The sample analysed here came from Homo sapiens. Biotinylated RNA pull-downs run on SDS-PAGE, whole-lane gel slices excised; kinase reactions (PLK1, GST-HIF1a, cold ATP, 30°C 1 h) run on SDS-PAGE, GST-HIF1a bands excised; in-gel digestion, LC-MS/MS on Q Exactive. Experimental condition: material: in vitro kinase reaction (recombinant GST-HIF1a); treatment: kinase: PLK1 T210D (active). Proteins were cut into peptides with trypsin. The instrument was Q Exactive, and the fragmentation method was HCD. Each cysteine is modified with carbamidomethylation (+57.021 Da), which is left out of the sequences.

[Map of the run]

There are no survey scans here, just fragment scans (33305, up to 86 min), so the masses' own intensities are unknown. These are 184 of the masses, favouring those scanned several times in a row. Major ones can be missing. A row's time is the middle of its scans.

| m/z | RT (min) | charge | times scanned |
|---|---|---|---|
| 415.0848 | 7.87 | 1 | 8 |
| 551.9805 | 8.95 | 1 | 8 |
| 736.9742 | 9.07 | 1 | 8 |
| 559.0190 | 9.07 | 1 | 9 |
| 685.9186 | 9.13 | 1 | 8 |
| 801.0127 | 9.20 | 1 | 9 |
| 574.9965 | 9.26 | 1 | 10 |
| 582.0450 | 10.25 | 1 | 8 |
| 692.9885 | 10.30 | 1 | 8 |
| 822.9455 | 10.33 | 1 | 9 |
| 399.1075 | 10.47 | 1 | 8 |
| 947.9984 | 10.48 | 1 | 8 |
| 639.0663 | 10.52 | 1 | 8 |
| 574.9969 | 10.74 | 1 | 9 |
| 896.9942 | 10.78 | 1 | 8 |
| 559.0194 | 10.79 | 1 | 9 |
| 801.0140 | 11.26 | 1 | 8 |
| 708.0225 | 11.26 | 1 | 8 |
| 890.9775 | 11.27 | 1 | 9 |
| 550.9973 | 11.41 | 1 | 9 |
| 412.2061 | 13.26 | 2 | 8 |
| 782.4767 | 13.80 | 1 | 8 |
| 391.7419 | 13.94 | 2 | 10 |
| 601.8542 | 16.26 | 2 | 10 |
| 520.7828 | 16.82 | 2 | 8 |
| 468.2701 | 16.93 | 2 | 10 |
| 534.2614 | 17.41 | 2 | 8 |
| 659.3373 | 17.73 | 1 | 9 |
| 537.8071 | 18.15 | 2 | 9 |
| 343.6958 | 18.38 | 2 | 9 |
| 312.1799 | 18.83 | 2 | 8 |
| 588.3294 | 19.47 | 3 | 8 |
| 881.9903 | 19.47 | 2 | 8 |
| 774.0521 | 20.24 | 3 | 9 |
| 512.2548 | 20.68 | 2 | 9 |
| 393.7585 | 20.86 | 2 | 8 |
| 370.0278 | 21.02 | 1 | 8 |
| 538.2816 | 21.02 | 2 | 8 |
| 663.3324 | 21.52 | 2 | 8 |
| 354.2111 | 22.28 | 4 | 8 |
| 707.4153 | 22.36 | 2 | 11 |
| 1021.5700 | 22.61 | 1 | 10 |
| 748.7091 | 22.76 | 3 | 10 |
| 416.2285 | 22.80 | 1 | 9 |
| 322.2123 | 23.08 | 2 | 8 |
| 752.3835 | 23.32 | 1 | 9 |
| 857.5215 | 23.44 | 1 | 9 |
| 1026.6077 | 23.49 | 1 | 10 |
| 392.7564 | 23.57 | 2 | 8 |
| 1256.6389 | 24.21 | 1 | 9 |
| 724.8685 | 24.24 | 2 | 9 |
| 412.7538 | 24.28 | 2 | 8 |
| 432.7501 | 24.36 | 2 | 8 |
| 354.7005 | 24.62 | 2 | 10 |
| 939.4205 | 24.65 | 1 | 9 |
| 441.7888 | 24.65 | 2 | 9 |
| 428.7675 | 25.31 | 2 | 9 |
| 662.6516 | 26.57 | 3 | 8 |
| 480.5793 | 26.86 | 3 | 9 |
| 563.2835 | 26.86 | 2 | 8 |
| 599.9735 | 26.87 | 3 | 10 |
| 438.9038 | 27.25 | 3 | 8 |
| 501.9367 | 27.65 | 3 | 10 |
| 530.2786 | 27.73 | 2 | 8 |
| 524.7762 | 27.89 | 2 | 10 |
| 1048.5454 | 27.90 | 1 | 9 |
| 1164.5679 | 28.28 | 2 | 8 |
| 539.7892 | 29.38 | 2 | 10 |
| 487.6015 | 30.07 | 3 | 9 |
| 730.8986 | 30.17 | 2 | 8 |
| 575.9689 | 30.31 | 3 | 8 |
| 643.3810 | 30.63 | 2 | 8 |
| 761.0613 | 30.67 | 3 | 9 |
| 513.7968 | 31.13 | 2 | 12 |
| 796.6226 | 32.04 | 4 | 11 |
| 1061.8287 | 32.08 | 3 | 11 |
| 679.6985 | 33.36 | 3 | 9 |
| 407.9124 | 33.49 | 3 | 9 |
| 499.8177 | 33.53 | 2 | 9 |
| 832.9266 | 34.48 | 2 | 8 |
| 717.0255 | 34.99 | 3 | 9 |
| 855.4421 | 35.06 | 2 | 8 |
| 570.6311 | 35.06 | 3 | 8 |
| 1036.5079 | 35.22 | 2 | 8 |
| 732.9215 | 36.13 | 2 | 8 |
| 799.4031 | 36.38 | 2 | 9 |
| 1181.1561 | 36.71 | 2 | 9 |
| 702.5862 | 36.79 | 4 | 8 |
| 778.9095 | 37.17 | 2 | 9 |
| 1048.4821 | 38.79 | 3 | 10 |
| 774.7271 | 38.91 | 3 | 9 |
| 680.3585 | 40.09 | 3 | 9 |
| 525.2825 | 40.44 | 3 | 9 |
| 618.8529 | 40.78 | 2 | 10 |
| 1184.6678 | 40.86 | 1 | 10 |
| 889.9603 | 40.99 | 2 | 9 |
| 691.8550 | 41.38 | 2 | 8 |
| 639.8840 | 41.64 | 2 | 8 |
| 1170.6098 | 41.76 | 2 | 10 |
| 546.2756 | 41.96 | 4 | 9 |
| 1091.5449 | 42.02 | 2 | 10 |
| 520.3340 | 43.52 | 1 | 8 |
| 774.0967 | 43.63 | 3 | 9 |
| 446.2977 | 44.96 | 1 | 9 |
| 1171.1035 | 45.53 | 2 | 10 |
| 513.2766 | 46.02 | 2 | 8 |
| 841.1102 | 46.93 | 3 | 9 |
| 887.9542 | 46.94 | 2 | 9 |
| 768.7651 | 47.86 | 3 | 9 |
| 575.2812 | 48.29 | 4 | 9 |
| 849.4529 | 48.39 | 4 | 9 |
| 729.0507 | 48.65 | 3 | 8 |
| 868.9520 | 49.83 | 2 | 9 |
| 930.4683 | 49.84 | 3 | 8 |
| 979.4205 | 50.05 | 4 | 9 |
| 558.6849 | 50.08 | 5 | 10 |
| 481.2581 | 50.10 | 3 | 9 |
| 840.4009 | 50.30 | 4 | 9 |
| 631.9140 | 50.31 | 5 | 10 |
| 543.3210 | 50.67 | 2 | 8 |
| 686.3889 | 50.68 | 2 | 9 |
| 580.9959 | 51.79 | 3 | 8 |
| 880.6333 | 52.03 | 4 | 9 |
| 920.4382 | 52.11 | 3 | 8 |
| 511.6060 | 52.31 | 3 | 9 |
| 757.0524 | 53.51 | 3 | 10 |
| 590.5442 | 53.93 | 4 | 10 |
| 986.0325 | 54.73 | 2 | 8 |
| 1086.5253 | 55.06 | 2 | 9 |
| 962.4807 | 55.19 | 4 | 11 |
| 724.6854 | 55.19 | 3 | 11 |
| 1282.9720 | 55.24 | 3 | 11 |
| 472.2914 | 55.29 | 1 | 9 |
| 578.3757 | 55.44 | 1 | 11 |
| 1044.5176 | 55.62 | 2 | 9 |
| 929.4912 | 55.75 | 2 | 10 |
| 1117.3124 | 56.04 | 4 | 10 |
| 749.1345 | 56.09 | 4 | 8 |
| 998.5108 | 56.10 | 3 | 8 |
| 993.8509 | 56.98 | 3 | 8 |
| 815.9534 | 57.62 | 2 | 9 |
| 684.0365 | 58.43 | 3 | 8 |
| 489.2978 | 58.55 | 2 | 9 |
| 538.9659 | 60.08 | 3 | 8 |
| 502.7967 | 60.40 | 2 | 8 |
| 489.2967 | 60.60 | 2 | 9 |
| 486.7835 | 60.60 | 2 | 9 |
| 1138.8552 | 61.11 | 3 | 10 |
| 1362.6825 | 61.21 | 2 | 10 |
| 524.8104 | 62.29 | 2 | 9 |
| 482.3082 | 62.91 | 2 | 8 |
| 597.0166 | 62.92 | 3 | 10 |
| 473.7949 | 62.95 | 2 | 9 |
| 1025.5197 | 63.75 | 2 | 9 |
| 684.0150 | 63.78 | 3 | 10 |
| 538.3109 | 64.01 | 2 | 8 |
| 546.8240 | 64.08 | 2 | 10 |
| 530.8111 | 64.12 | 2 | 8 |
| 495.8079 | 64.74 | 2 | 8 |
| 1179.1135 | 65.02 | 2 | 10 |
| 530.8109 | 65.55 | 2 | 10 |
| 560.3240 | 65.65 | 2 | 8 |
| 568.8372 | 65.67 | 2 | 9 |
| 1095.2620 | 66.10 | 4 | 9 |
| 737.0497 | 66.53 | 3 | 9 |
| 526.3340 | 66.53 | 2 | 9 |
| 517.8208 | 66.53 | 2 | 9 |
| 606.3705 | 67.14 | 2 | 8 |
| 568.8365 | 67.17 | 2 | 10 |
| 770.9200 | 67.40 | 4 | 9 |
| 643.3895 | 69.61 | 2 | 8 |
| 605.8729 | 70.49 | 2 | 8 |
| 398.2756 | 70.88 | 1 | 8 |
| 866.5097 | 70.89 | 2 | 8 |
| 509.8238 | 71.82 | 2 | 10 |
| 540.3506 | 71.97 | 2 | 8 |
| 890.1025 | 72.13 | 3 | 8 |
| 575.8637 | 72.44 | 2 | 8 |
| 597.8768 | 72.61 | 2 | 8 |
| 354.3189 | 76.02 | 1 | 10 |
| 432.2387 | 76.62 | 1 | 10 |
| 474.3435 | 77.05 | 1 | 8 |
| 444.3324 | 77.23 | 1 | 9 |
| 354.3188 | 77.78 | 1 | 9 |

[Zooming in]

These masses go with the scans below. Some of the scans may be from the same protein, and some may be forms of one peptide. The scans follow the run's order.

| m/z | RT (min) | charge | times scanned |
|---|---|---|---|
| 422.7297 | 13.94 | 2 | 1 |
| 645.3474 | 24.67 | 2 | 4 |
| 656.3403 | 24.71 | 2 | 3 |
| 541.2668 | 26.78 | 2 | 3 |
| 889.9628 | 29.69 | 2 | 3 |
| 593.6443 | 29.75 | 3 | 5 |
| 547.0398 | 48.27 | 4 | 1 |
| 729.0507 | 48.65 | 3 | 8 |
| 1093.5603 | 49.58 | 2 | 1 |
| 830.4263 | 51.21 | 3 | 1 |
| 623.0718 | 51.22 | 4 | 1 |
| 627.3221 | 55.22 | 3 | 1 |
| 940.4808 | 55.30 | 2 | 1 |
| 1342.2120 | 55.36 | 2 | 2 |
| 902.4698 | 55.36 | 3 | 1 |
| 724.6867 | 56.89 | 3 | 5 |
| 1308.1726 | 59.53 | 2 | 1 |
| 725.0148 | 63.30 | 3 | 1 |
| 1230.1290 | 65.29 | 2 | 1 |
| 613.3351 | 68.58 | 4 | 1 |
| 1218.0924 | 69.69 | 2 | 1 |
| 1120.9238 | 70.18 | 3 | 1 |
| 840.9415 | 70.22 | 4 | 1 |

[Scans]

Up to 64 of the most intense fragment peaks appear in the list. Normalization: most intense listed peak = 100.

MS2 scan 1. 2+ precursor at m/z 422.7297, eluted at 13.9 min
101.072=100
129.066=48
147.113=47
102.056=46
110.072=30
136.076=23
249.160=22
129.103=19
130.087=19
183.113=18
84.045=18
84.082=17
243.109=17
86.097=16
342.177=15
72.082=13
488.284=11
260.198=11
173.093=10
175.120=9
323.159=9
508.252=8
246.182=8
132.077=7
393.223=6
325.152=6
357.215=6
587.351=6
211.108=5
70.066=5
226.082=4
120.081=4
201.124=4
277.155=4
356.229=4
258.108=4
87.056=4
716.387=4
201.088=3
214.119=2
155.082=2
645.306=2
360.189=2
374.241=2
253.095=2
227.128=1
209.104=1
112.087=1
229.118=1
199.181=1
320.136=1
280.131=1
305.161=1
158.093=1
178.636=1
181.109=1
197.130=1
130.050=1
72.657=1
Suggested sequence: GAEVNQVK - 99%
From: Unconventional myosin-Ib (MYO1B, O43795)
Fragment ions:
- 147.113: y1
- 246.182: y2
- 374.241: y3
- 488.284: y4
- 587.351: y5
- 129.066: b2
- 258.108: b3
- 129.103: y1-H2O
- 130.087: y1-NH3
- 356.229: y3-H2O
- 357.215: y3-NH3
- 101.072: a2
- 173.093: int AE-CO
- 201.088: int AE
- 201.124: int EV-CO
- 211.108: int EV-H2O
- 214.119: int VN
- 229.118: int EV
- 243.109: int NQ
- 342.177: int VNQ
- 72.082: imm. V
- 84.045: imm. E-H2O
- 84.082: imm. K-NH3
- 87.056: imm. N
- 102.056: imm. E

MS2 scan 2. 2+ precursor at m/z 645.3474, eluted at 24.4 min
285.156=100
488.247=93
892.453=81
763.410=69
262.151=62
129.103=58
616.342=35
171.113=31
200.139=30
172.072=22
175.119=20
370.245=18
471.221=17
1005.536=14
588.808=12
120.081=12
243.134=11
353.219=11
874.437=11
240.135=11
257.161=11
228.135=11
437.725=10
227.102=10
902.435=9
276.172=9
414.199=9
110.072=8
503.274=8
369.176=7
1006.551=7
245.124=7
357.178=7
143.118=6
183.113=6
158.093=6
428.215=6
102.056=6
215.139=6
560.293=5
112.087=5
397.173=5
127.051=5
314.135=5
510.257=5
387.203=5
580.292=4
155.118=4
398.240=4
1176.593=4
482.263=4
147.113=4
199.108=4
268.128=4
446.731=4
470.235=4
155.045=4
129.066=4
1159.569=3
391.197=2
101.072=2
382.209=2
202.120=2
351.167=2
Suggested sequence: LGNIEFKPESR - 99%
From: Unconventional myosin-Ib (MYO1B, O43795)
Fragment ions:
- 175.119: y1
- 262.151: y2
- 391.197: y3
- 488.247: y4
- 616.342: y5
- 763.410: y6
- 382.209: y6(2+)
- 892.453: y7
- 446.731: y7(2+)
- 1005.536: y8
- 503.274: y8(2+)
- 560.293: y9(2+)
- 1176.593: y10
- 588.808: y10(2+)
- 171.113: b2
- 285.156: b3
- 398.240: b4
- 158.093: y1-NH3
- 245.124: y2-NH3
- 470.235: y4-H2O
- 471.221: y4-NH3
- 874.437: y7-H2O
- 437.725: y7-H2O(2+)
- 1159.569: y10-NH3
- 580.292: y10-NH3(2+)
- 268.128: b3-NH3
- 510.257: b5-NH3
- 143.118: a2
- 257.161: a3
- 370.245: a4
- 172.072: int GN
- 199.108: int PE-CO
- 200.139: int NI-CO
- 215.139: int IE-CO
- 227.102: int PE
- 228.135: int NI
- 243.134: int IE
- 276.172: int FK
- 314.135: int PES
- 357.178: int NIE
- 414.199: int GNIE
- 102.056: imm. E
- 112.087: imm. R-NH3
- 120.081: imm. F

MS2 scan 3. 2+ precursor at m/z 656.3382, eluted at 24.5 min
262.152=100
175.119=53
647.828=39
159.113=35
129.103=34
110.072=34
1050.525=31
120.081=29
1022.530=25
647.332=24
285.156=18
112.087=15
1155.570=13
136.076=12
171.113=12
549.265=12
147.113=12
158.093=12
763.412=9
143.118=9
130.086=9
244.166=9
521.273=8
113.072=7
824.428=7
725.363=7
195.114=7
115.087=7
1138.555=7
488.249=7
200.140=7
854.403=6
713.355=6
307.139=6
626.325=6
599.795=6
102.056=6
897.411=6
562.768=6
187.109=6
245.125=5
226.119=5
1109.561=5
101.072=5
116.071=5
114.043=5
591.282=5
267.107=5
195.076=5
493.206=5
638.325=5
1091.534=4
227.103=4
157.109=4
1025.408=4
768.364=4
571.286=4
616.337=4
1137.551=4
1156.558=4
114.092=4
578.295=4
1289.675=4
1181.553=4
Compared with scan 2, this peptide measures about 21.98 Da heavier. The peaks in common include scan 2's b2, b3, y1, y2, y4, y5 and y6. Moved by the same mass, divided by the ion's charge: scan 2's y9(2+) to 571.286, y10(2+) to 599.795.
Suggested sequence: LGNIEFKPESR, carrying a sodium ion in place of a proton (+21.982 Da) at an undetermined site - 90%
From: Unconventional myosin-Ib (MYO1B, O43795)
Fragment ions:
- 175.119: y1
- 262.152: y2
- 488.249: y4
- 616.337: y5
- 763.412: y6
- 571.286: y9(2+)
- 599.795: y10(2+)
- 171.113: b2
- 285.156: b3
- 549.265: b5
- 824.428: b7
- 1050.525: b9
- 1137.551: b10
- 157.109: y1-H2O
- 158.093: y1-NH3
- 245.125: y2-NH3
- 897.411: y7-NH3
- 562.768: y9-NH3(2+)
- 1181.553: y10-NH3
- 591.282: y10-NH3(2+)
- 143.118: a2
- 521.273: a5
- 1022.530: a9
- 1109.561: a10
- 647.332: precursor-H2O(2+)
- 647.828: precursor-NH3(2+)
- 227.103: int PE
- 102.056: imm. E
- 112.087: imm. R-NH3
- 120.081: imm. F

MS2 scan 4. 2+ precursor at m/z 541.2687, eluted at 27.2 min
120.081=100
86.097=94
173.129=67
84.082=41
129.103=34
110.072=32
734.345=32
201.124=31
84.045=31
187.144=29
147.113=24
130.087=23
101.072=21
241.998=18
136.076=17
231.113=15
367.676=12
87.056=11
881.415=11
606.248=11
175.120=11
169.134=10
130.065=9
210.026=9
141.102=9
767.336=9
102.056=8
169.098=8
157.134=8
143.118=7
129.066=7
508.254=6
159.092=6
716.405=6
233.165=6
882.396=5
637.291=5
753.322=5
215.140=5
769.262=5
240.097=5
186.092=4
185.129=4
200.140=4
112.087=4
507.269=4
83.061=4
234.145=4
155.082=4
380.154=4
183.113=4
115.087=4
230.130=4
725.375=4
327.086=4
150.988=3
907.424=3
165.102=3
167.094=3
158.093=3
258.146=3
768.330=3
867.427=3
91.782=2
Suggested sequence: SLFPEGNPAK, carrying a sodium ion in place of a proton (+21.982 Da) at an undetermined site - 90%
From: Unconventional myosin-Ib (MYO1B, O43795)
Fragment ions:
- 147.113: y1
- 637.291: y6
- 734.345: y7
- 367.676: y7(2+)
- 881.415: y8
- 201.124: b2
- 767.336: b7
- 129.103: y1-H2O
- 130.087: y1-NH3
- 200.140: y2-H2O
- 183.113: b2-H2O
- 173.129: a2
- 141.102: int PA-CO
- 169.098: int PA
- 84.082: imm. K-NH3
- 86.097: imm. L/I
- 87.056: imm. N
- 120.081: imm. F

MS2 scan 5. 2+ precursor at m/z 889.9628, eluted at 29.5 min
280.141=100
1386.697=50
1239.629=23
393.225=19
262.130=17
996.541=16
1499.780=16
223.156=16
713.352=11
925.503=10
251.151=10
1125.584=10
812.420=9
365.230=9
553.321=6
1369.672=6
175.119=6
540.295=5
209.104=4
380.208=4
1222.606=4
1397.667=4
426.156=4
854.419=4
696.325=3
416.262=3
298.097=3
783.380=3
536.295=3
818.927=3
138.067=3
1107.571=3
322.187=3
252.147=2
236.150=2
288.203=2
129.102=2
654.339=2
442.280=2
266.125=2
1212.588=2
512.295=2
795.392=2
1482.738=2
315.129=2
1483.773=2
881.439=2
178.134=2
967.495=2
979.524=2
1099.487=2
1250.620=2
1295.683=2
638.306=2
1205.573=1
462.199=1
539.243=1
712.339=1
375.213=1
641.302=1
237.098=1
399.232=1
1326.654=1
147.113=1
Suggested sequence: AAHIFNEALVCHQIR - 99%
From: Unconventional myosin-Ib (MYO1B, O43795)
Fragment ions:
- 175.119: y1
- 288.203: y2
- 416.262: y3
- 553.321: y4
- 713.352: y5
- 812.420: y6
- 925.503: y7
- 996.541: y8
- 1125.584: y9
- 1239.629: y10
- 1386.697: y11
- 1499.780: y12
- 818.927: y13(2+)
- 280.141: b3
- 393.225: b4
- 540.295: b5
- 654.339: b6
- 783.380: b7
- 854.419: b8
- 967.495: b9
- 399.232: y3-NH3
- 536.295: y4-NH3
- 696.325: y5-NH3
- 795.392: y6-NH3
- 979.524: y8-NH3
- 1107.571: y9-H2O
- 1222.606: y10-NH3
- 1369.672: y11-NH3
- 262.130: b3-H2O
- 375.213: b4-H2O
- 252.147: a3
- 365.230: a4
- 512.295: a5
- 881.439: precursor-NH3(2+)
- 209.104: int AH
- 223.156: int HI-CO
- 251.151: int HI
- 266.125: int HQ
- 298.097: int CH
- 315.129: int NEA
- 322.187: int AHI
- 426.156: int CHQ
- 462.199: int FNEA
- 539.243: int CHQI

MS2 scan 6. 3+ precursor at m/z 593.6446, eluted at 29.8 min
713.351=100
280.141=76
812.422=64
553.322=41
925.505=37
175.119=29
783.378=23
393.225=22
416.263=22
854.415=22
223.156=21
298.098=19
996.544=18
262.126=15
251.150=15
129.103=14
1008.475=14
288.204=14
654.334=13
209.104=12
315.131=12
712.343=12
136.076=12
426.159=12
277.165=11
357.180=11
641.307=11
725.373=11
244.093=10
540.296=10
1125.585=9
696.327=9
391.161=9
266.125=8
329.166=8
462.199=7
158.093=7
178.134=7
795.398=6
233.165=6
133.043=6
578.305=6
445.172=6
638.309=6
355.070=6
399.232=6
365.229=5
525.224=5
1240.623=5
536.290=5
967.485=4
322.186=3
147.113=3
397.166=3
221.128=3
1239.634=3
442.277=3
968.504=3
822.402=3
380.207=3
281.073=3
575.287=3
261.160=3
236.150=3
The same neutral mass as scan 5, at another charge and at about the same time. Shared peaks include scan 5's y3, y4, y5, y6, y7, y8, y9 and y10.
Suggested sequence: AAHIFNEALVCHQIR - 99%
From: Unconventional myosin-Ib (MYO1B, O43795)
Fragment ions:
- 175.119: y1
- 288.204: y2
- 416.263: y3
- 553.322: y4
- 277.165: y4(2+)
- 713.351: y5
- 357.180: y5(2+)
- 812.422: y6
- 925.505: y7
- 996.544: y8
- 1125.585: y9
- 1239.634: y10
- 280.141: b3
- 393.225: b4
- 540.296: b5
- 654.334: b6
- 783.378: b7
- 854.415: b8
- 158.093: y1-NH3
- 399.232: y3-NH3
- 536.290: y4-NH3
- 696.327: y5-NH3
- 795.398: y6-NH3
- 365.229: a4
- 209.104: int AH
- 223.156: int HI-CO
- 233.165: int IF-CO
- 244.093: int NE
- 251.150: int HI
- 261.160: int IF
- 266.125: int HQ
- 298.098: int CH
- 315.131: int NEA
- 322.186: int AHI
- 391.161: int FNE
- 397.166: int VCH
- 426.159: int CHQ
- 462.199: int FNEA
- 525.224: int VCHQ
- 133.043: imm. C(cam)

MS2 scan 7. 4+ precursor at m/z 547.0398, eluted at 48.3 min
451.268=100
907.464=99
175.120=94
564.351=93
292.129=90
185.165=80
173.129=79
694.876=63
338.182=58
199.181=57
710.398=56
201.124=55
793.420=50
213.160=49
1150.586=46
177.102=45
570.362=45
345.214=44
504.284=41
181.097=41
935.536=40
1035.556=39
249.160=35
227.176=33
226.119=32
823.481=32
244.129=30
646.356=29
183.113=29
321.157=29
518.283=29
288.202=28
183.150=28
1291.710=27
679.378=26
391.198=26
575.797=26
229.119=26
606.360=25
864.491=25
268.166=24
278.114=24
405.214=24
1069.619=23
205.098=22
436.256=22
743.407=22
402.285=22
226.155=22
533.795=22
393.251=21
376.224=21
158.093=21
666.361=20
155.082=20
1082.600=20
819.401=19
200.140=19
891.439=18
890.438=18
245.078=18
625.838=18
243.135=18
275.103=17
Suggested sequence: VLYQVEGFVDKNNDLLYR - 99%
From: Unconventional myosin-Ib (MYO1B, O43795)
Fragment ions:
- 175.120: y1
- 338.182: y2
- 451.268: y3
- 564.351: y4
- 679.378: y5
- 793.420: y6
- 907.464: y7
- 518.283: y8(2+)
- 575.797: y9(2+)
- 213.160: b2
- 376.224: b3
- 504.284: b4
- 1035.556: b9
- 1150.586: b10
- 158.093: y1-NH3
- 321.157: y2-NH3
- 890.438: y7-NH3
- 185.165: a2
- 391.198: int YQV
- 405.214: int LYQ
- 891.439: y7-NH3 13C

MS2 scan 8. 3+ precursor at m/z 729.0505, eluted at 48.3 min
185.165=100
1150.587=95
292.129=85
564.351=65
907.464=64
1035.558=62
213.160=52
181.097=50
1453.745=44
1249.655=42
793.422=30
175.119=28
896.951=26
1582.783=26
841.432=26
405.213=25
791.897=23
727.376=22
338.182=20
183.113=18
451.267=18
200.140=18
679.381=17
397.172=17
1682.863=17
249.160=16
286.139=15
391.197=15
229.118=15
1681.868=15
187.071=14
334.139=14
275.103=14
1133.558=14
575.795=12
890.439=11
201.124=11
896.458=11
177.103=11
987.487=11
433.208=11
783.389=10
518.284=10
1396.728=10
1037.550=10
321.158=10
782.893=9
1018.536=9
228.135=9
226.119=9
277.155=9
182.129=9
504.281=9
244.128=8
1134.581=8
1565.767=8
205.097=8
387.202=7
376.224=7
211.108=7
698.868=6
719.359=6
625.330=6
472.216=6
Same neutral mass as scan 7, at another charge and at about the same time. The peaks in common include scan 7's y2, y3, y4, y5, y6, y7, y8(2+) and y9(2+).
Suggested sequence: VLYQVEGFVDKNNDLLYR - 99%
From: Unconventional myosin-Ib (MYO1B, O43795)
Fragment ions:
- 175.119: y1
- 338.182: y2
- 451.267: y3
- 564.351: y4
- 679.381: y5
- 793.422: y6
- 907.464: y7
- 518.284: y8(2+)
- 575.795: y9(2+)
- 1249.655: y10
- 625.330: y10(2+)
- 1396.728: y11
- 698.868: y11(2+)
- 1453.745: y12
- 727.376: y12(2+)
- 1582.783: y13
- 791.897: y13(2+)
- 1681.868: y14
- 841.432: y14(2+)
- 213.160: b2
- 376.224: b3
- 504.281: b4
- 1035.558: b9
- 1150.587: b10
- 321.158: y2-NH3
- 890.439: y7-NH3
- 1565.767: y13-NH3
- 782.893: y13-H2O(2+)
- 783.389: y13-NH3(2+)
- 896.458: y15-H2O(2+)
- 896.951: y15-NH3(2+)
- 1133.558: b10-NH3
- 185.165: a2
- 177.103: int GF-CO
- 187.071: int EG
- 200.140: int QV-CO
- 201.124: int VE-CO
- 205.097: int GF
- 211.108: int VE-H2O
- 228.135: int QV
- 229.118: int VE
- 244.128: int DK
- 249.160: int LY-CO
- 277.155: int LY
- 286.139: int VEG
- 292.129: int YQ
- 334.139: int EGF
- 391.197: int YQV
- 405.213: int LYQ
- 433.208: int VEGF
- 472.216: int DKNN
- 1682.863: y14 13C

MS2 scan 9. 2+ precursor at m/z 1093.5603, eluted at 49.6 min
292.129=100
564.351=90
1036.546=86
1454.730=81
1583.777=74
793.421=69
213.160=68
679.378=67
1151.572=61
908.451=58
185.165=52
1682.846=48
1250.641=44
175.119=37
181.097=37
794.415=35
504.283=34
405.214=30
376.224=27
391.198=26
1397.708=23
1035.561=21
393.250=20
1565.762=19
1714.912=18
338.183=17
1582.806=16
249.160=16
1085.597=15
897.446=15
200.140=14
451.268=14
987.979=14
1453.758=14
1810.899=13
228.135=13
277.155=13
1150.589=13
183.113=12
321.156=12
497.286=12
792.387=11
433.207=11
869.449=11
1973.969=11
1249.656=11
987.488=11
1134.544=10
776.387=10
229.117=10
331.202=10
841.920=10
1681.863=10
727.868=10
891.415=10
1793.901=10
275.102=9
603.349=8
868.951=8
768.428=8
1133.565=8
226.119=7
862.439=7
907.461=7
Compared with scan 7, this peptide measures about 0.98 Da heavier. Shared peaks include that scan's b9, b10, y1, y2, y3, y4, y5 and y6. Moved by the same mass: scan 7's y7 to 908.451.
Suggested sequence: VLYQVEGFVDKN(+0.98)NDLLYR - 55%; alternatively VLYQVEGFVDKNN(+0.98)DLLYR - 45%
From: Unconventional myosin-Ib (MYO1B, O43795)
Fragment ions (best match):
- 175.119: y1
- 338.183: y2
- 451.268: y3
- 564.351: y4
- 679.378: y5
- 793.421: y6
- 908.451: y7
- 1036.546: y8
- 1151.572: y9
- 1250.641: y10
- 1397.708: y11
- 1454.730: y12
- 727.868: y12(2+)
- 1583.777: y13
- 792.387: y13(2+)
- 1682.846: y14
- 841.920: y14(2+)
- 1810.899: y15
- 1973.969: y16
- 987.488: y16(2+)
- 213.160: b2
- 376.224: b3
- 504.283: b4
- 603.349: b5
- 1035.561: b9
- 1150.589: b10
- 321.156: y2-NH3
- 891.415: y7-NH3
- 1134.544: y9-NH3
- 1565.762: y13-H2O
- 897.446: y15-NH3(2+)
- 185.165: a2
- 200.140: int QV-CO
- 228.135: int QV
- 229.117: int VE
- 249.160: int LY-CO
- 277.155: int LY
- 292.129: int YQ
- 391.198: int YQV
- 405.214: int LYQ
- 433.207: int VEGF

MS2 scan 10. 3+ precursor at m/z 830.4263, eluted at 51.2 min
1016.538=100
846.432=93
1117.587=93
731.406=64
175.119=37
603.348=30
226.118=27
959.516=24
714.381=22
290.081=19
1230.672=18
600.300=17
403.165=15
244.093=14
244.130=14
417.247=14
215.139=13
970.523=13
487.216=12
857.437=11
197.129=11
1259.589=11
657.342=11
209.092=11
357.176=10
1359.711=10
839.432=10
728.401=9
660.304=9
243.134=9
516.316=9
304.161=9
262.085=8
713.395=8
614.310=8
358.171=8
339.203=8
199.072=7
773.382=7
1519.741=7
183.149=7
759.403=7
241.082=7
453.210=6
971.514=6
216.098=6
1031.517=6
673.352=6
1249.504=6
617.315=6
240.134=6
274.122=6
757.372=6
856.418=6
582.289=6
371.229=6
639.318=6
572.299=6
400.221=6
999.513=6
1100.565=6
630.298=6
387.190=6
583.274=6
Suggested sequence: DKNELKEICELTGIDQSVLER - 99%
From: Unconventional myosin-Ib (MYO1B, O43795)
Fragment ions:
- 175.119: y1
- 304.161: y2
- 417.247: y3
- 516.316: y4
- 603.348: y5
- 731.406: y6
- 846.432: y7
- 959.516: y8
- 1016.538: y9
- 1117.587: y10
- 1230.672: y11
- 1359.711: y12
- 1519.741: y13
- 244.130: b2
- 358.171: b3
- 487.216: b4
- 600.300: b5
- 728.401: b6
- 857.437: b7
- 970.523: b8
- 1259.589: b10
- 630.298: b10(2+)
- 400.221: y3-NH3
- 713.395: y6-H2O
- 714.381: y6-NH3
- 999.513: y9-NH3
- 1100.565: y10-NH3
- 226.118: b2-H2O
- 582.289: b5-H2O
- 583.274: b5-NH3
- 839.432: b7-H2O
- 757.372: b13-NH3(2+)
- 197.129: int LT-H2O
- 215.139: int LT
- 216.098: int QS
- 243.134: int EL
- 244.093: int NE
- 262.085: int CE-CO
- 274.122: int IC
- 290.081: int CE
- 357.176: int NEL
- 371.229: int ELK
- 387.190: int TGID
- 403.165: int EIC

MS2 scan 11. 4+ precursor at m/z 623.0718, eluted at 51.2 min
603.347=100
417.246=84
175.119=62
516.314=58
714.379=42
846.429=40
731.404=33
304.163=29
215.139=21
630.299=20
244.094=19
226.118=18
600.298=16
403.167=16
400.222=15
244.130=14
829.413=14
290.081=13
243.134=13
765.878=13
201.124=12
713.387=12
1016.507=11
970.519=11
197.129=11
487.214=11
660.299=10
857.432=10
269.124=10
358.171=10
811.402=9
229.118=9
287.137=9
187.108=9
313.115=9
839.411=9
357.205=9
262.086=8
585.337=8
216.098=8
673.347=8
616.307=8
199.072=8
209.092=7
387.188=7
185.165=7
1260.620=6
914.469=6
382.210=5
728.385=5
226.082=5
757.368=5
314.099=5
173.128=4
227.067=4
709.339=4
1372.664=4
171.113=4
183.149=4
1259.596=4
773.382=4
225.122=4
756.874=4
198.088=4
The same neutral mass as scan 10, in a different charge state and at about the same time. The peaks in common include scan 10's b10(2+), y1, y2, y3, y4, y5, y6 and y7.
Suggested sequence: DKNELKEICELTGIDQSVLER - 99%
From: Unconventional myosin-Ib (MYO1B, O43795)
Fragment ions:
- 175.119: y1
- 304.163: y2
- 417.246: y3
- 516.314: y4
- 603.347: y5
- 731.404: y6
- 846.429: y7
- 244.130: b2
- 358.171: b3
- 487.214: b4
- 600.298: b5
- 728.385: b6
- 857.432: b7
- 970.519: b8
- 1259.596: b10
- 630.299: b10(2+)
- 1372.664: b11
- 765.878: b13(2+)
- 287.137: y2-NH3
- 400.222: y3-NH3
- 585.337: y5-H2O
- 713.387: y6-H2O
- 714.379: y6-NH3
- 357.205: y6-H2O(2+)
- 829.413: y7-NH3
- 226.118: b2-H2O
- 756.874: b13-H2O(2+)
- 757.368: b13-NH3(2+)
- 171.113: int GI
- 187.108: int SV
- 197.129: int LT-H2O
- 198.088: int QS-H2O
- 201.124: int ID-CO
- 215.139: int LT
- 216.098: int QS
- 225.122: int EL-H2O
- 226.082: int NE-H2O
- 229.118: int ID
- 243.134: int EL
- 244.094: int NE
- 262.086: int CE-CO
- 290.081: int CE
- 387.188: int TGID
- 403.167: int EIC

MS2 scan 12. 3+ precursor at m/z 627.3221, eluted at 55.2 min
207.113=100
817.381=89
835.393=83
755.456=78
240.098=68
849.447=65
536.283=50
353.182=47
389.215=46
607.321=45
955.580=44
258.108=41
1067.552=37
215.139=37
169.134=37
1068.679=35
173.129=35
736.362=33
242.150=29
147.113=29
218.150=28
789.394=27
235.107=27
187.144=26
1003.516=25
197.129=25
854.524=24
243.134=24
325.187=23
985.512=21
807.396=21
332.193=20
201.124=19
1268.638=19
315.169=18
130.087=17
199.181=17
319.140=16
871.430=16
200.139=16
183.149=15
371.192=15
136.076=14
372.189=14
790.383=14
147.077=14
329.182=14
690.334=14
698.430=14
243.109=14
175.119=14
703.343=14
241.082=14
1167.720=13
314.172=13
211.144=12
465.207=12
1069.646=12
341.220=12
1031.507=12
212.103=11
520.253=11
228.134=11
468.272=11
Suggested sequence: no confident match

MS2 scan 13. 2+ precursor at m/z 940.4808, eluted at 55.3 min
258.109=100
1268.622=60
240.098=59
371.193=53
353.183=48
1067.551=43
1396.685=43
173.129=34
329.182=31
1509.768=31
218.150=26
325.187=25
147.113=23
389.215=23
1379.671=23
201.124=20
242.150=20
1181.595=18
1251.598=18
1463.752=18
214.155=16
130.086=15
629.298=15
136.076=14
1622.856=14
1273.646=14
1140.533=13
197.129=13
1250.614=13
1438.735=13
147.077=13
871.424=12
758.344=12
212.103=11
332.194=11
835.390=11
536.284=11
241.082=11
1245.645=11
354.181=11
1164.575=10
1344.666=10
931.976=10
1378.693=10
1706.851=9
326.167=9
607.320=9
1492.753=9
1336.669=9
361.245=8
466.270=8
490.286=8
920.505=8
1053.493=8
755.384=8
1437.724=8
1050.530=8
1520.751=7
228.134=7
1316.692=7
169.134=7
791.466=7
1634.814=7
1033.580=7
Suggested sequence: EQLLQSNPVLEAFGNAK with a sodium ion in place of a proton (+21.982 Da) (unlocalised) - 90%
From: Unconventional myosin-Ib (MYO1B, O43795) (or a close relative)
Fragment ions:
- 147.113: y1
- 218.150: y2
- 332.194: y3
- 389.215: y4
- 536.284: y5
- 607.320: y6
- 758.344: y7
- 871.424: y8
- 1067.551: y10
- 1181.595: y11
- 1268.622: y12
- 1396.685: y13
- 1509.768: y14
- 755.384: y14(2+)
- 1622.856: y15
- 258.109: b2
- 371.193: b3
- 1273.646: b11
- 130.086: y1-NH3
- 201.124: y2-NH3
- 1050.530: y10-NH3
- 1164.575: y11-NH3
- 1250.614: y12-H2O
- 1251.598: y12-NH3
- 1379.671: y13-NH3
- 1492.753: y14-NH3
- 240.098: b2-H2O
- 241.082: b2-NH3
- 353.183: b3-H2O
- 466.270: b4-H2O
- 1245.645: a11
- 931.976: precursor-NH3(2+)
- 169.134: int PV-CO
- 197.129: int PV
- 212.103: int NP
- 214.155: int QL-CO
- 242.150: int QL
- 329.182: int LQS

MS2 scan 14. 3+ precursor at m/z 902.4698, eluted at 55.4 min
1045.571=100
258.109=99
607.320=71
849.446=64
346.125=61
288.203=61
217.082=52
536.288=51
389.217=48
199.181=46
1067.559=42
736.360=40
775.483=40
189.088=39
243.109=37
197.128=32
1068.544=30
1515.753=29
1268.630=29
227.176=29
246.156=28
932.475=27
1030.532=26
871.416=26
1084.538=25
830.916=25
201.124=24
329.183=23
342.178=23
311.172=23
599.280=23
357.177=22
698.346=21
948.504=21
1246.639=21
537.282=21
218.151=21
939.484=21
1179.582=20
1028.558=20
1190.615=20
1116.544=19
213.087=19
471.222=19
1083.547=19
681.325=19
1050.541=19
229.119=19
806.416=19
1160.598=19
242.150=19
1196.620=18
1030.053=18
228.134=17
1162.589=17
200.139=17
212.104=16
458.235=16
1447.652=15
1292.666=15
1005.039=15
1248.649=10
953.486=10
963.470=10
Suggested sequence: no reliable match

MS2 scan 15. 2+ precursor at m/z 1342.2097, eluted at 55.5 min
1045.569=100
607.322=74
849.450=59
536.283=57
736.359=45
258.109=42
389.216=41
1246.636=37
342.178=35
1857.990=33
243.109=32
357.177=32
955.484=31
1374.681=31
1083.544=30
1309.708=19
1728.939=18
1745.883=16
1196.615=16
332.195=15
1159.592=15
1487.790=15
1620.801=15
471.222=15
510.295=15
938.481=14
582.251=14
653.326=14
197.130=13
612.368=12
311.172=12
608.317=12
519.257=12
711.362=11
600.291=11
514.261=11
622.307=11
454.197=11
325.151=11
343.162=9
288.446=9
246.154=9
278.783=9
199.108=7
Against scan 13, this peptide measures about 803.46 Da heavier. The peaks in common include that scan's y3, y4, y5 and y6.
Suggested sequence: GAEVNQVKEQLLQSNPVLEAFGNAK - 99%
From: Unconventional myosin-Ib (MYO1B, O43795)
Fragment ions:
- 332.195: y3
- 389.216: y4
- 536.283: y5
- 607.322: y6
- 736.359: y7
- 849.450: y8
- 1045.569: y10
- 1159.592: y11
- 1246.636: y12
- 1374.681: y13
- 1487.790: y14
- 1728.939: y16
- 1857.990: y17
- 258.109: b3
- 357.177: b4
- 471.222: b5
- 955.484: b9
- 1083.544: b10
- 1196.615: b11
- 1309.708: b12
- 519.257: y5-NH3
- 454.197: b5-NH3
- 582.251: b6-NH3
- 197.130: int PV
- 243.109: int NQ
- 311.172: int NPV
- 325.151: int EVN-H2O
- 342.178: int VNQ
- 343.162: int EVN
- 510.295: int PVLEA

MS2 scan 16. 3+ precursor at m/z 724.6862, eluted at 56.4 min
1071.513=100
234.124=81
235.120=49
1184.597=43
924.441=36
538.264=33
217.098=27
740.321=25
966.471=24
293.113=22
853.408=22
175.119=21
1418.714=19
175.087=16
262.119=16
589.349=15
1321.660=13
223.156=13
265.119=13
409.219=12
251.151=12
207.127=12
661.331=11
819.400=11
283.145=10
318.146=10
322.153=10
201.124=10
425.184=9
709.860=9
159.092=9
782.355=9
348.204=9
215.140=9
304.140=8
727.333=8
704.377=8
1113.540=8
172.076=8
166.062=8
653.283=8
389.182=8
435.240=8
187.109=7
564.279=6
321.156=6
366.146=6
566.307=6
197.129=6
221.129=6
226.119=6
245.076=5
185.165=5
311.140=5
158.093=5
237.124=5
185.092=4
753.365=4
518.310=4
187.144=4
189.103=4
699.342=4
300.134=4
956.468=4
Suggested sequence: NFYELSPHIFALSDEAYR - 99%
From: Unconventional myosin-Ib (MYO1B, O43795)
Fragment ions:
- 175.119: y1
- 409.219: y3
- 538.264: y4
- 653.283: y5
- 740.321: y6
- 853.408: y7
- 924.441: y8
- 1071.513: y9
- 1184.597: y10
- 1321.660: y11
- 661.331: y11(2+)
- 1418.714: y12
- 709.860: y12(2+)
- 753.365: y13(2+)
- 262.119: b2
- 425.184: b3
- 158.093: y1-NH3
- 321.156: y2-NH3
- 318.146: y5-H2O(2+)
- 234.124: a2
- 185.092: int SP
- 201.124: int LS
- 207.127: int PH-CO
- 223.156: int HI-CO
- 235.120: int PH
- 245.076: int DE
- 251.151: int HI
- 265.119: int YE-CO
- 283.145: int FY-CO
- 293.113: int YE
- 304.140: int SPH-H2O
- 311.140: int FY
- 322.153: int SPH
- 348.204: int PHI
- 566.307: int PHIFA

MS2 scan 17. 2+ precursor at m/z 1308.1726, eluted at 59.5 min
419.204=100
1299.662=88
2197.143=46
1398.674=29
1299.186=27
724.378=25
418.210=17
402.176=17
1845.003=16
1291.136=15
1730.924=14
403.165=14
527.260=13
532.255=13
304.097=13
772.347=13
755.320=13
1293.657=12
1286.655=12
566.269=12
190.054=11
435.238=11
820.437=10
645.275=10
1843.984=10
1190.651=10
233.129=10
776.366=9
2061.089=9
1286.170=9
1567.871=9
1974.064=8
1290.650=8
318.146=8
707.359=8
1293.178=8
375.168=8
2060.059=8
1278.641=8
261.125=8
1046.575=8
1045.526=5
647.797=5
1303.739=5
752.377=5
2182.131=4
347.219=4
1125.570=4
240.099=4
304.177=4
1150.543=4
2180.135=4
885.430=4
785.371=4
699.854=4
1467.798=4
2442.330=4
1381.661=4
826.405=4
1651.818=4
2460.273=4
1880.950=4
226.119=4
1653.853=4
Suggested sequence: RFDHSEIYTYIGSVVISVNPYR - 99%
From: Unconventional myosin-Ib (MYO1B, O43795)
Fragment ions:
- 435.238: y3
- 1190.651: y11
- 1303.739: y12
- 1567.871: y14
- 1730.924: y15
- 1843.984: y16
- 2060.059: y18
- 2197.143: y19
- 304.177: b2
- 419.204: b3
- 772.347: b6
- 885.430: b7
- 785.371: b13(2+)
- 1880.950: b16
- 418.210: y3-NH3
- 532.255: y4-NH3
- 2180.135: y19-NH3
- 402.176: b3-NH3
- 755.320: b6-NH3
- 776.366: b13-H2O(2+)
- 826.405: b14-NH3(2+)
- 1299.186: precursor-H2O(2+)
- 1299.662: precursor-NH3(2+)
- 233.129: int PY-CO
- 261.125: int PY
- 375.168: int NPY

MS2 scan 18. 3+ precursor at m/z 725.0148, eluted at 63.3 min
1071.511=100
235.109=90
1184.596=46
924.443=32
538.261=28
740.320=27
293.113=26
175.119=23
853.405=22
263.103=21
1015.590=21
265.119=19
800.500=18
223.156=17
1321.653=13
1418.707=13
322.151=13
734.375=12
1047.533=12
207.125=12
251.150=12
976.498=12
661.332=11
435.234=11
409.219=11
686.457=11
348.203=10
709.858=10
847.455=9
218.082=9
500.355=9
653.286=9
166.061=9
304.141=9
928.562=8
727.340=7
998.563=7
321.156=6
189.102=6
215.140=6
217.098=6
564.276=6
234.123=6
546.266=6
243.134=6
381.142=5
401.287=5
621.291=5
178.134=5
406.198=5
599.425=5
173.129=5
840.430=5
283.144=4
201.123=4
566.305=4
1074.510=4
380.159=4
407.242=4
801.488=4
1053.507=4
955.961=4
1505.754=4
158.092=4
Compared with scan 16, the neutral mass is about 0.99 Da heavier. The peaks in common include that scan's y7, y8, y9, y10, y11, y11(2+), y12 and y12(2+). Shifted by that mass: scan 16's b2 to 263.103.
Suggested sequence: N(+0.98)FYELSPHIFALSDEAYR - 90%
From: Unconventional myosin-Ib (MYO1B, O43795)
Fragment ions:
- 175.119: y1
- 409.219: y3
- 538.261: y4
- 653.286: y5
- 740.320: y6
- 853.405: y7
- 924.443: y8
- 1071.511: y9
- 1184.596: y10
- 1321.653: y11
- 661.332: y11(2+)
- 1418.707: y12
- 709.858: y12(2+)
- 955.961: y16(2+)
- 263.103: b2
- 158.092: y1-NH3
- 321.156: y2-NH3
- 1053.507: y9-H2O
- 235.109: a2
- 173.129: int LS-CO
- 201.123: int LS
- 215.140: int EL-CO
- 223.156: int HI-CO
- 243.134: int EL
- 251.150: int HI
- 265.119: int YE-CO
- 293.113: int YE
- 304.141: int SPH-H2O
- 322.151: int SPH
- 348.203: int PHI
- 406.198: int YEL
- 435.234: int LSPH
- 566.305: int PHIFA

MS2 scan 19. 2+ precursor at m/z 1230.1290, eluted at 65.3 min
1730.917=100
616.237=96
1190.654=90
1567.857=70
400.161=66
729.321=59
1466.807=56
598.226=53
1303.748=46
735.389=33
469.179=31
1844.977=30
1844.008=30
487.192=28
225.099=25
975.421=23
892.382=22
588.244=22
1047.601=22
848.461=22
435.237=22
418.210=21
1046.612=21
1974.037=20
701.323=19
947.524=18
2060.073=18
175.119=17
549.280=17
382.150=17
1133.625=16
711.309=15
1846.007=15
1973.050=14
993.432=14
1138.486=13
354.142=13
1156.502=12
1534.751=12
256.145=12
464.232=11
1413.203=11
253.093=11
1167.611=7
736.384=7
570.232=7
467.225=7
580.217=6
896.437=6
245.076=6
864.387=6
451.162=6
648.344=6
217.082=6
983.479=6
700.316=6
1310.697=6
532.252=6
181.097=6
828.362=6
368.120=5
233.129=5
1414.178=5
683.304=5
Relative to scan 17, this peptide measures about 156.09 Da lighter. Shared peaks include scan 17's y3, y11, y12, y14, y15, y16 and y18.
Suggested sequence: FDHSEIYTYIGSVVISVNPYR - 90%
From: Unconventional myosin-Ib (MYO1B, O43795)
Fragment ions:
- 175.119: y1
- 435.237: y3
- 549.280: y4
- 648.344: y5
- 735.389: y6
- 848.461: y7
- 947.524: y8
- 1046.612: y9
- 1133.625: y10
- 1190.654: y11
- 1303.748: y12
- 1466.807: y13
- 1567.857: y14
- 1730.917: y15
- 1844.008: y16
- 1973.050: y17
- 2060.073: y18
- 400.161: b3
- 487.192: b4
- 616.237: b5
- 729.321: b6
- 892.382: b7
- 993.432: b8
- 1156.502: b9
- 418.210: y3-NH3
- 532.252: y4-NH3
- 382.150: b3-H2O
- 469.179: b4-H2O
- 598.226: b5-H2O
- 711.309: b6-H2O
- 975.421: b8-H2O
- 1138.486: b9-H2O
- 588.244: a5
- 701.323: a6
- 864.387: a7
- 217.082: int SE
- 225.099: int HS
- 253.093: int DH
- 354.142: int HSE
- 467.225: int HSEI
- 1974.037: y17 13C

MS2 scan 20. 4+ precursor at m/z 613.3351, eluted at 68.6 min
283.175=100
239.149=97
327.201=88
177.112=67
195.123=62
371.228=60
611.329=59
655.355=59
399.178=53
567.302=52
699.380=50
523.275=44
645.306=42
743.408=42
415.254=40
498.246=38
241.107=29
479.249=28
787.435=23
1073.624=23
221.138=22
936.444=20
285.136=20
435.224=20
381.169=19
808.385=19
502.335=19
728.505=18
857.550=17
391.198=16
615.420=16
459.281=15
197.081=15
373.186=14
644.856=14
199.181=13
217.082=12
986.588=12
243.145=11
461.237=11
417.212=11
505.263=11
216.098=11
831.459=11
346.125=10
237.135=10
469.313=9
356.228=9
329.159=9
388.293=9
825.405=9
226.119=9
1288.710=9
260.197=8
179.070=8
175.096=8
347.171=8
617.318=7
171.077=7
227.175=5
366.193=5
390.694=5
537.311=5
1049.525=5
Suggested sequence: NFHVFYQLLSGASEELLNKLK - 99%
From: Unconventional myosin-Ib (MYO1B, O43795)
Fragment ions:
- 260.197: y2
- 388.293: y3
- 502.335: y4
- 615.420: y5
- 728.505: y6
- 857.550: y7
- 986.588: y8
- 1073.624: y9
- 537.311: y9(2+)
- 1288.710: y12
- 644.856: y12(2+)
- 399.178: b3
- 498.246: b4
- 645.306: b5
- 808.385: b6
- 936.444: b7
- 1049.525: b8
- 381.169: b3-H2O
- 617.318: a5
- 216.098: int SGA
- 346.125: int SEE
- 356.228: int LNK
- 371.228: int LLSG
- 469.313: int LLNK

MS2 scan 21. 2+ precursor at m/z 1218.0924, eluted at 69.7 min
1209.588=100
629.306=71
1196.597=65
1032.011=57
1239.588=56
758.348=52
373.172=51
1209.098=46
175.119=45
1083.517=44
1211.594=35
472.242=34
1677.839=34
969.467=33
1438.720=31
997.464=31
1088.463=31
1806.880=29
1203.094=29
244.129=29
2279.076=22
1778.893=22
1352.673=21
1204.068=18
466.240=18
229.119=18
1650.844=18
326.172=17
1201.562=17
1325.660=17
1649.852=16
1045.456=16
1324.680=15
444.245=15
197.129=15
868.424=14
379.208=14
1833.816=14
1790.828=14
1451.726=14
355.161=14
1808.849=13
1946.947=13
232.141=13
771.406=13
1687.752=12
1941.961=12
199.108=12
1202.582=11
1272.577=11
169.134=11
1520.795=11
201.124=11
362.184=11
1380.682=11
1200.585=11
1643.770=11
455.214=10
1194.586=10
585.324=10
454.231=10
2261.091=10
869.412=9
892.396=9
Suggested sequence: SGVEVLFNELEIPVEEYSFGR, carrying a sodium ion in place of a proton (+21.982 Da) at an undetermined site - 90%
From: Unconventional myosin-Ib (MYO1B, O43795)
Fragment ions:
- 175.119: y1
- 232.141: y2
- 379.208: y3
- 466.240: y4
- 629.306: y5
- 758.348: y6
- 1083.517: y9
- 1196.597: y10
- 1438.720: y12
- 1032.011: y17(2+)
- 244.129: b3
- 373.172: b4
- 472.242: b5
- 585.324: b6
- 997.464: b9
- 1239.588: b11
- 1352.673: b12
- 1677.839: b15
- 1806.880: b16
- 362.184: y3-NH3
- 355.161: b4-H2O
- 454.231: b5-H2O
- 444.245: a5
- 969.467: a9
- 1211.594: a11
- 1324.680: a12
- 1649.852: a15
- 1778.893: a16
- 1209.098: precursor-H2O(2+)
- 1209.588: precursor-NH3(2+)
- 169.134: int PV-CO
- 197.129: int PV
- 201.124: int VE-CO
- 229.119: int VE
- 326.172: int PVE
- 455.214: int PVEE
- 1650.844: a15 13C

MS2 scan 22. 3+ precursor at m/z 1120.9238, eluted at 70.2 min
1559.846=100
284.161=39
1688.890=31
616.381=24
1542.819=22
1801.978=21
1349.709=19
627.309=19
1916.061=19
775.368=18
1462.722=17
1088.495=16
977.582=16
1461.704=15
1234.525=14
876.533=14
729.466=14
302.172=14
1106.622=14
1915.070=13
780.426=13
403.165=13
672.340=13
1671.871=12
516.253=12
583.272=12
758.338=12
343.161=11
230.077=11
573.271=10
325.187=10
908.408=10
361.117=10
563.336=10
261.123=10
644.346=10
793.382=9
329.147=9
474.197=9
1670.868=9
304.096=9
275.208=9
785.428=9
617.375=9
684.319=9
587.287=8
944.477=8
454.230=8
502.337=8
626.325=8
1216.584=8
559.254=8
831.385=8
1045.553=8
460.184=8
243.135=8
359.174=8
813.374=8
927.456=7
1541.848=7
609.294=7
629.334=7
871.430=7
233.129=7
Suggested sequence: TSLLDNMIGVGDMVLLEPLNEETFINNLKK - 99%
From: Unconventional myosin-Ib (MYO1B, O43795)
Fragment ions:
- 275.208: y2
- 502.337: y4
- 616.381: y5
- 729.466: y6
- 876.533: y7
- 977.582: y8
- 1106.622: y9
- 1349.709: y11
- 1559.846: y13
- 780.426: y13(2+)
- 1688.890: y14
- 1801.978: y15
- 1915.070: y16
- 302.172: b3
- 775.368: b7
- 1216.584: b12
- 1541.848: y13-H2O
- 1542.819: y13-NH3
- 1670.868: y14-H2O
- 1671.871: y14-NH3
- 284.161: b3-H2O
- 758.338: b7-NH3
- 871.430: b8-NH3
- 927.456: b9-H2O
- 230.077: int DN
- 243.135: int LE
- 304.096: int GDM
- 325.187: int PLN
- 329.147: int GVGD
- 343.161: int LDN
- 359.174: int NMI
- 361.117: int DNM
- 403.165: int VGDM
- 454.230: int EPLN
- 583.272: int PLNEE
- 684.319: int PLNEET
- 1916.061: y16 13C

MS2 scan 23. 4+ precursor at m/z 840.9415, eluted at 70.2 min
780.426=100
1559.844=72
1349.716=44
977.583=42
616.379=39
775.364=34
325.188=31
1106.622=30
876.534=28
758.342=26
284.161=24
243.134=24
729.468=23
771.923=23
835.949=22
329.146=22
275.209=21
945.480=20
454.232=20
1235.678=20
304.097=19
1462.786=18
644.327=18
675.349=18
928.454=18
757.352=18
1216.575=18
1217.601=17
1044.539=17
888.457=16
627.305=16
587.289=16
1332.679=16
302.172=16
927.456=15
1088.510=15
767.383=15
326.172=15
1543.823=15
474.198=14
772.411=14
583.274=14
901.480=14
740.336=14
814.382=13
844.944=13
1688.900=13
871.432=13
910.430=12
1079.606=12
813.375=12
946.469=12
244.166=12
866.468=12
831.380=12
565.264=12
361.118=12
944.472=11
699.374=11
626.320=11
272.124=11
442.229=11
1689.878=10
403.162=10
The same neutral mass as scan 22, in a different charge state and at about the same time. Recurring here: scan 22's y6, y7, y8, y9, y11, y13, y13(2+) and y14.
Suggested sequence: TSLLDNMIGVGDMVLLEPLNEETFINNLKK - 99%
From: Unconventional myosin-Ib (MYO1B, O43795)
Fragment ions:
- 275.209: y2
- 616.379: y5
- 729.468: y6
- 876.534: y7
- 977.583: y8
- 1106.622: y9
- 1235.678: y10
- 1349.716: y11
- 675.349: y11(2+)
- 1462.786: y12
- 1559.844: y13
- 780.426: y13(2+)
- 1688.900: y14
- 844.944: y14(2+)
- 901.480: y15(2+)
- 302.172: b3
- 644.327: b6
- 775.364: b7
- 888.457: b8
- 945.480: b9
- 1044.539: b10
- 1216.575: b12
- 1332.679: y11-NH3
- 771.923: y13-NH3(2+)
- 835.949: y14-H2O(2+)
- 284.161: b3-H2O
- 626.320: b6-H2O
- 627.305: b6-NH3
- 757.352: b7-H2O
- 758.342: b7-NH3
- 871.432: b8-NH3
- 927.456: b9-H2O
- 928.454: b9-NH3
- 243.134: int LE
- 272.124: int VGD
- 304.097: int GDM
- 325.188: int PLN
- 329.146: int GVGD
- 361.118: int DNM
- 403.162: int VGDM
- 454.232: int EPLN
- 583.274: int PLNEE

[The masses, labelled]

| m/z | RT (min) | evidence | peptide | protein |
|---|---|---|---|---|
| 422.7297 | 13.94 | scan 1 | GAEVNQVK | MYO1B |
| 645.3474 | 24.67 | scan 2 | LGNIEFKPESR | MYO1B |
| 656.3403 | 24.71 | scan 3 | LGNIEFKPESR, carrying a sodium ion in place of a proton (+21.982 Da) at an undetermined site | MYO1B |
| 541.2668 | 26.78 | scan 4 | SLFPEGNPAK with a sodium ion in place of a proton (+21.982 Da) (unlocalised) | MYO1B |
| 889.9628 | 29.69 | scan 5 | AAHIFNEALVCHQIR | MYO1B |
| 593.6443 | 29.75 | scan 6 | AAHIFNEALVCHQIR | MYO1B |
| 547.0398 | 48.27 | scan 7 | VLYQVEGFVDKNNDLLYR | MYO1B |
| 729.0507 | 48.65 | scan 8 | VLYQVEGFVDKNNDLLYR | MYO1B |
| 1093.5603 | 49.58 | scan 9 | VLYQVEGFVDKN(+0.98)NDLLYR (site uncertain) | MYO1B |
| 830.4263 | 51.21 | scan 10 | DKNELKEICELTGIDQSVLER | MYO1B |
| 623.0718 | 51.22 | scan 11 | DKNELKEICELTGIDQSVLER | MYO1B |
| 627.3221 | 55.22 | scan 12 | not assigned | - |
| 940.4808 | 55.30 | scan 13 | EQLLQSNPVLEAFGNAK and a sodium ion in place of a proton (+21.982 Da), position not fixed by the fragments | MYO1B (or a close relative) |
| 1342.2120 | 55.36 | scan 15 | GAEVNQVKEQLLQSNPVLEAFGNAK | MYO1B |
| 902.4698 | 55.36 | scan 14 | not assigned | - |
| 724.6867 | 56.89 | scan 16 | NFYELSPHIFALSDEAYR | MYO1B |
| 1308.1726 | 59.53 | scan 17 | RFDHSEIYTYIGSVVISVNPYR | MYO1B |
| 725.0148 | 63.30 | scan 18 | N(+0.98)FYELSPHIFALSDEAYR | MYO1B |
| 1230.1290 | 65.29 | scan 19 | FDHSEIYTYIGSVVISVNPYR | MYO1B |
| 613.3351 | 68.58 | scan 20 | NFHVFYQLLSGASEELLNKLK | MYO1B |
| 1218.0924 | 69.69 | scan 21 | SGVEVLFNELEIPVEEYSFGR, carrying a sodium ion in place of a proton (+21.982 Da) at an undetermined site | MYO1B |
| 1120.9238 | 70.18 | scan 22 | TSLLDNMIGVGDMVLLEPLNEETFINNLKK | MYO1B |
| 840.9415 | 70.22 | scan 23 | TSLLDNMIGVGDMVLLEPLNEETFINNLKK | MYO1B |

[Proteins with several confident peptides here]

- Scans 1, 2, 3, 4, 5, 6, 7, 8, 9, 10, 11, 13, 15, 16, 17, 18, 19, 20, 21, 22 and 23: 14 peptides of Unconventional myosin-Ib (MYO1B, O43795). These scans cover residues 8-59, 76-93, 132-156, 204-224, 281-291, 302-322, 519-536, 552-561, 603-617 and 662-682 of its 1136 residues. 1 of the peptides could also come from a close relative.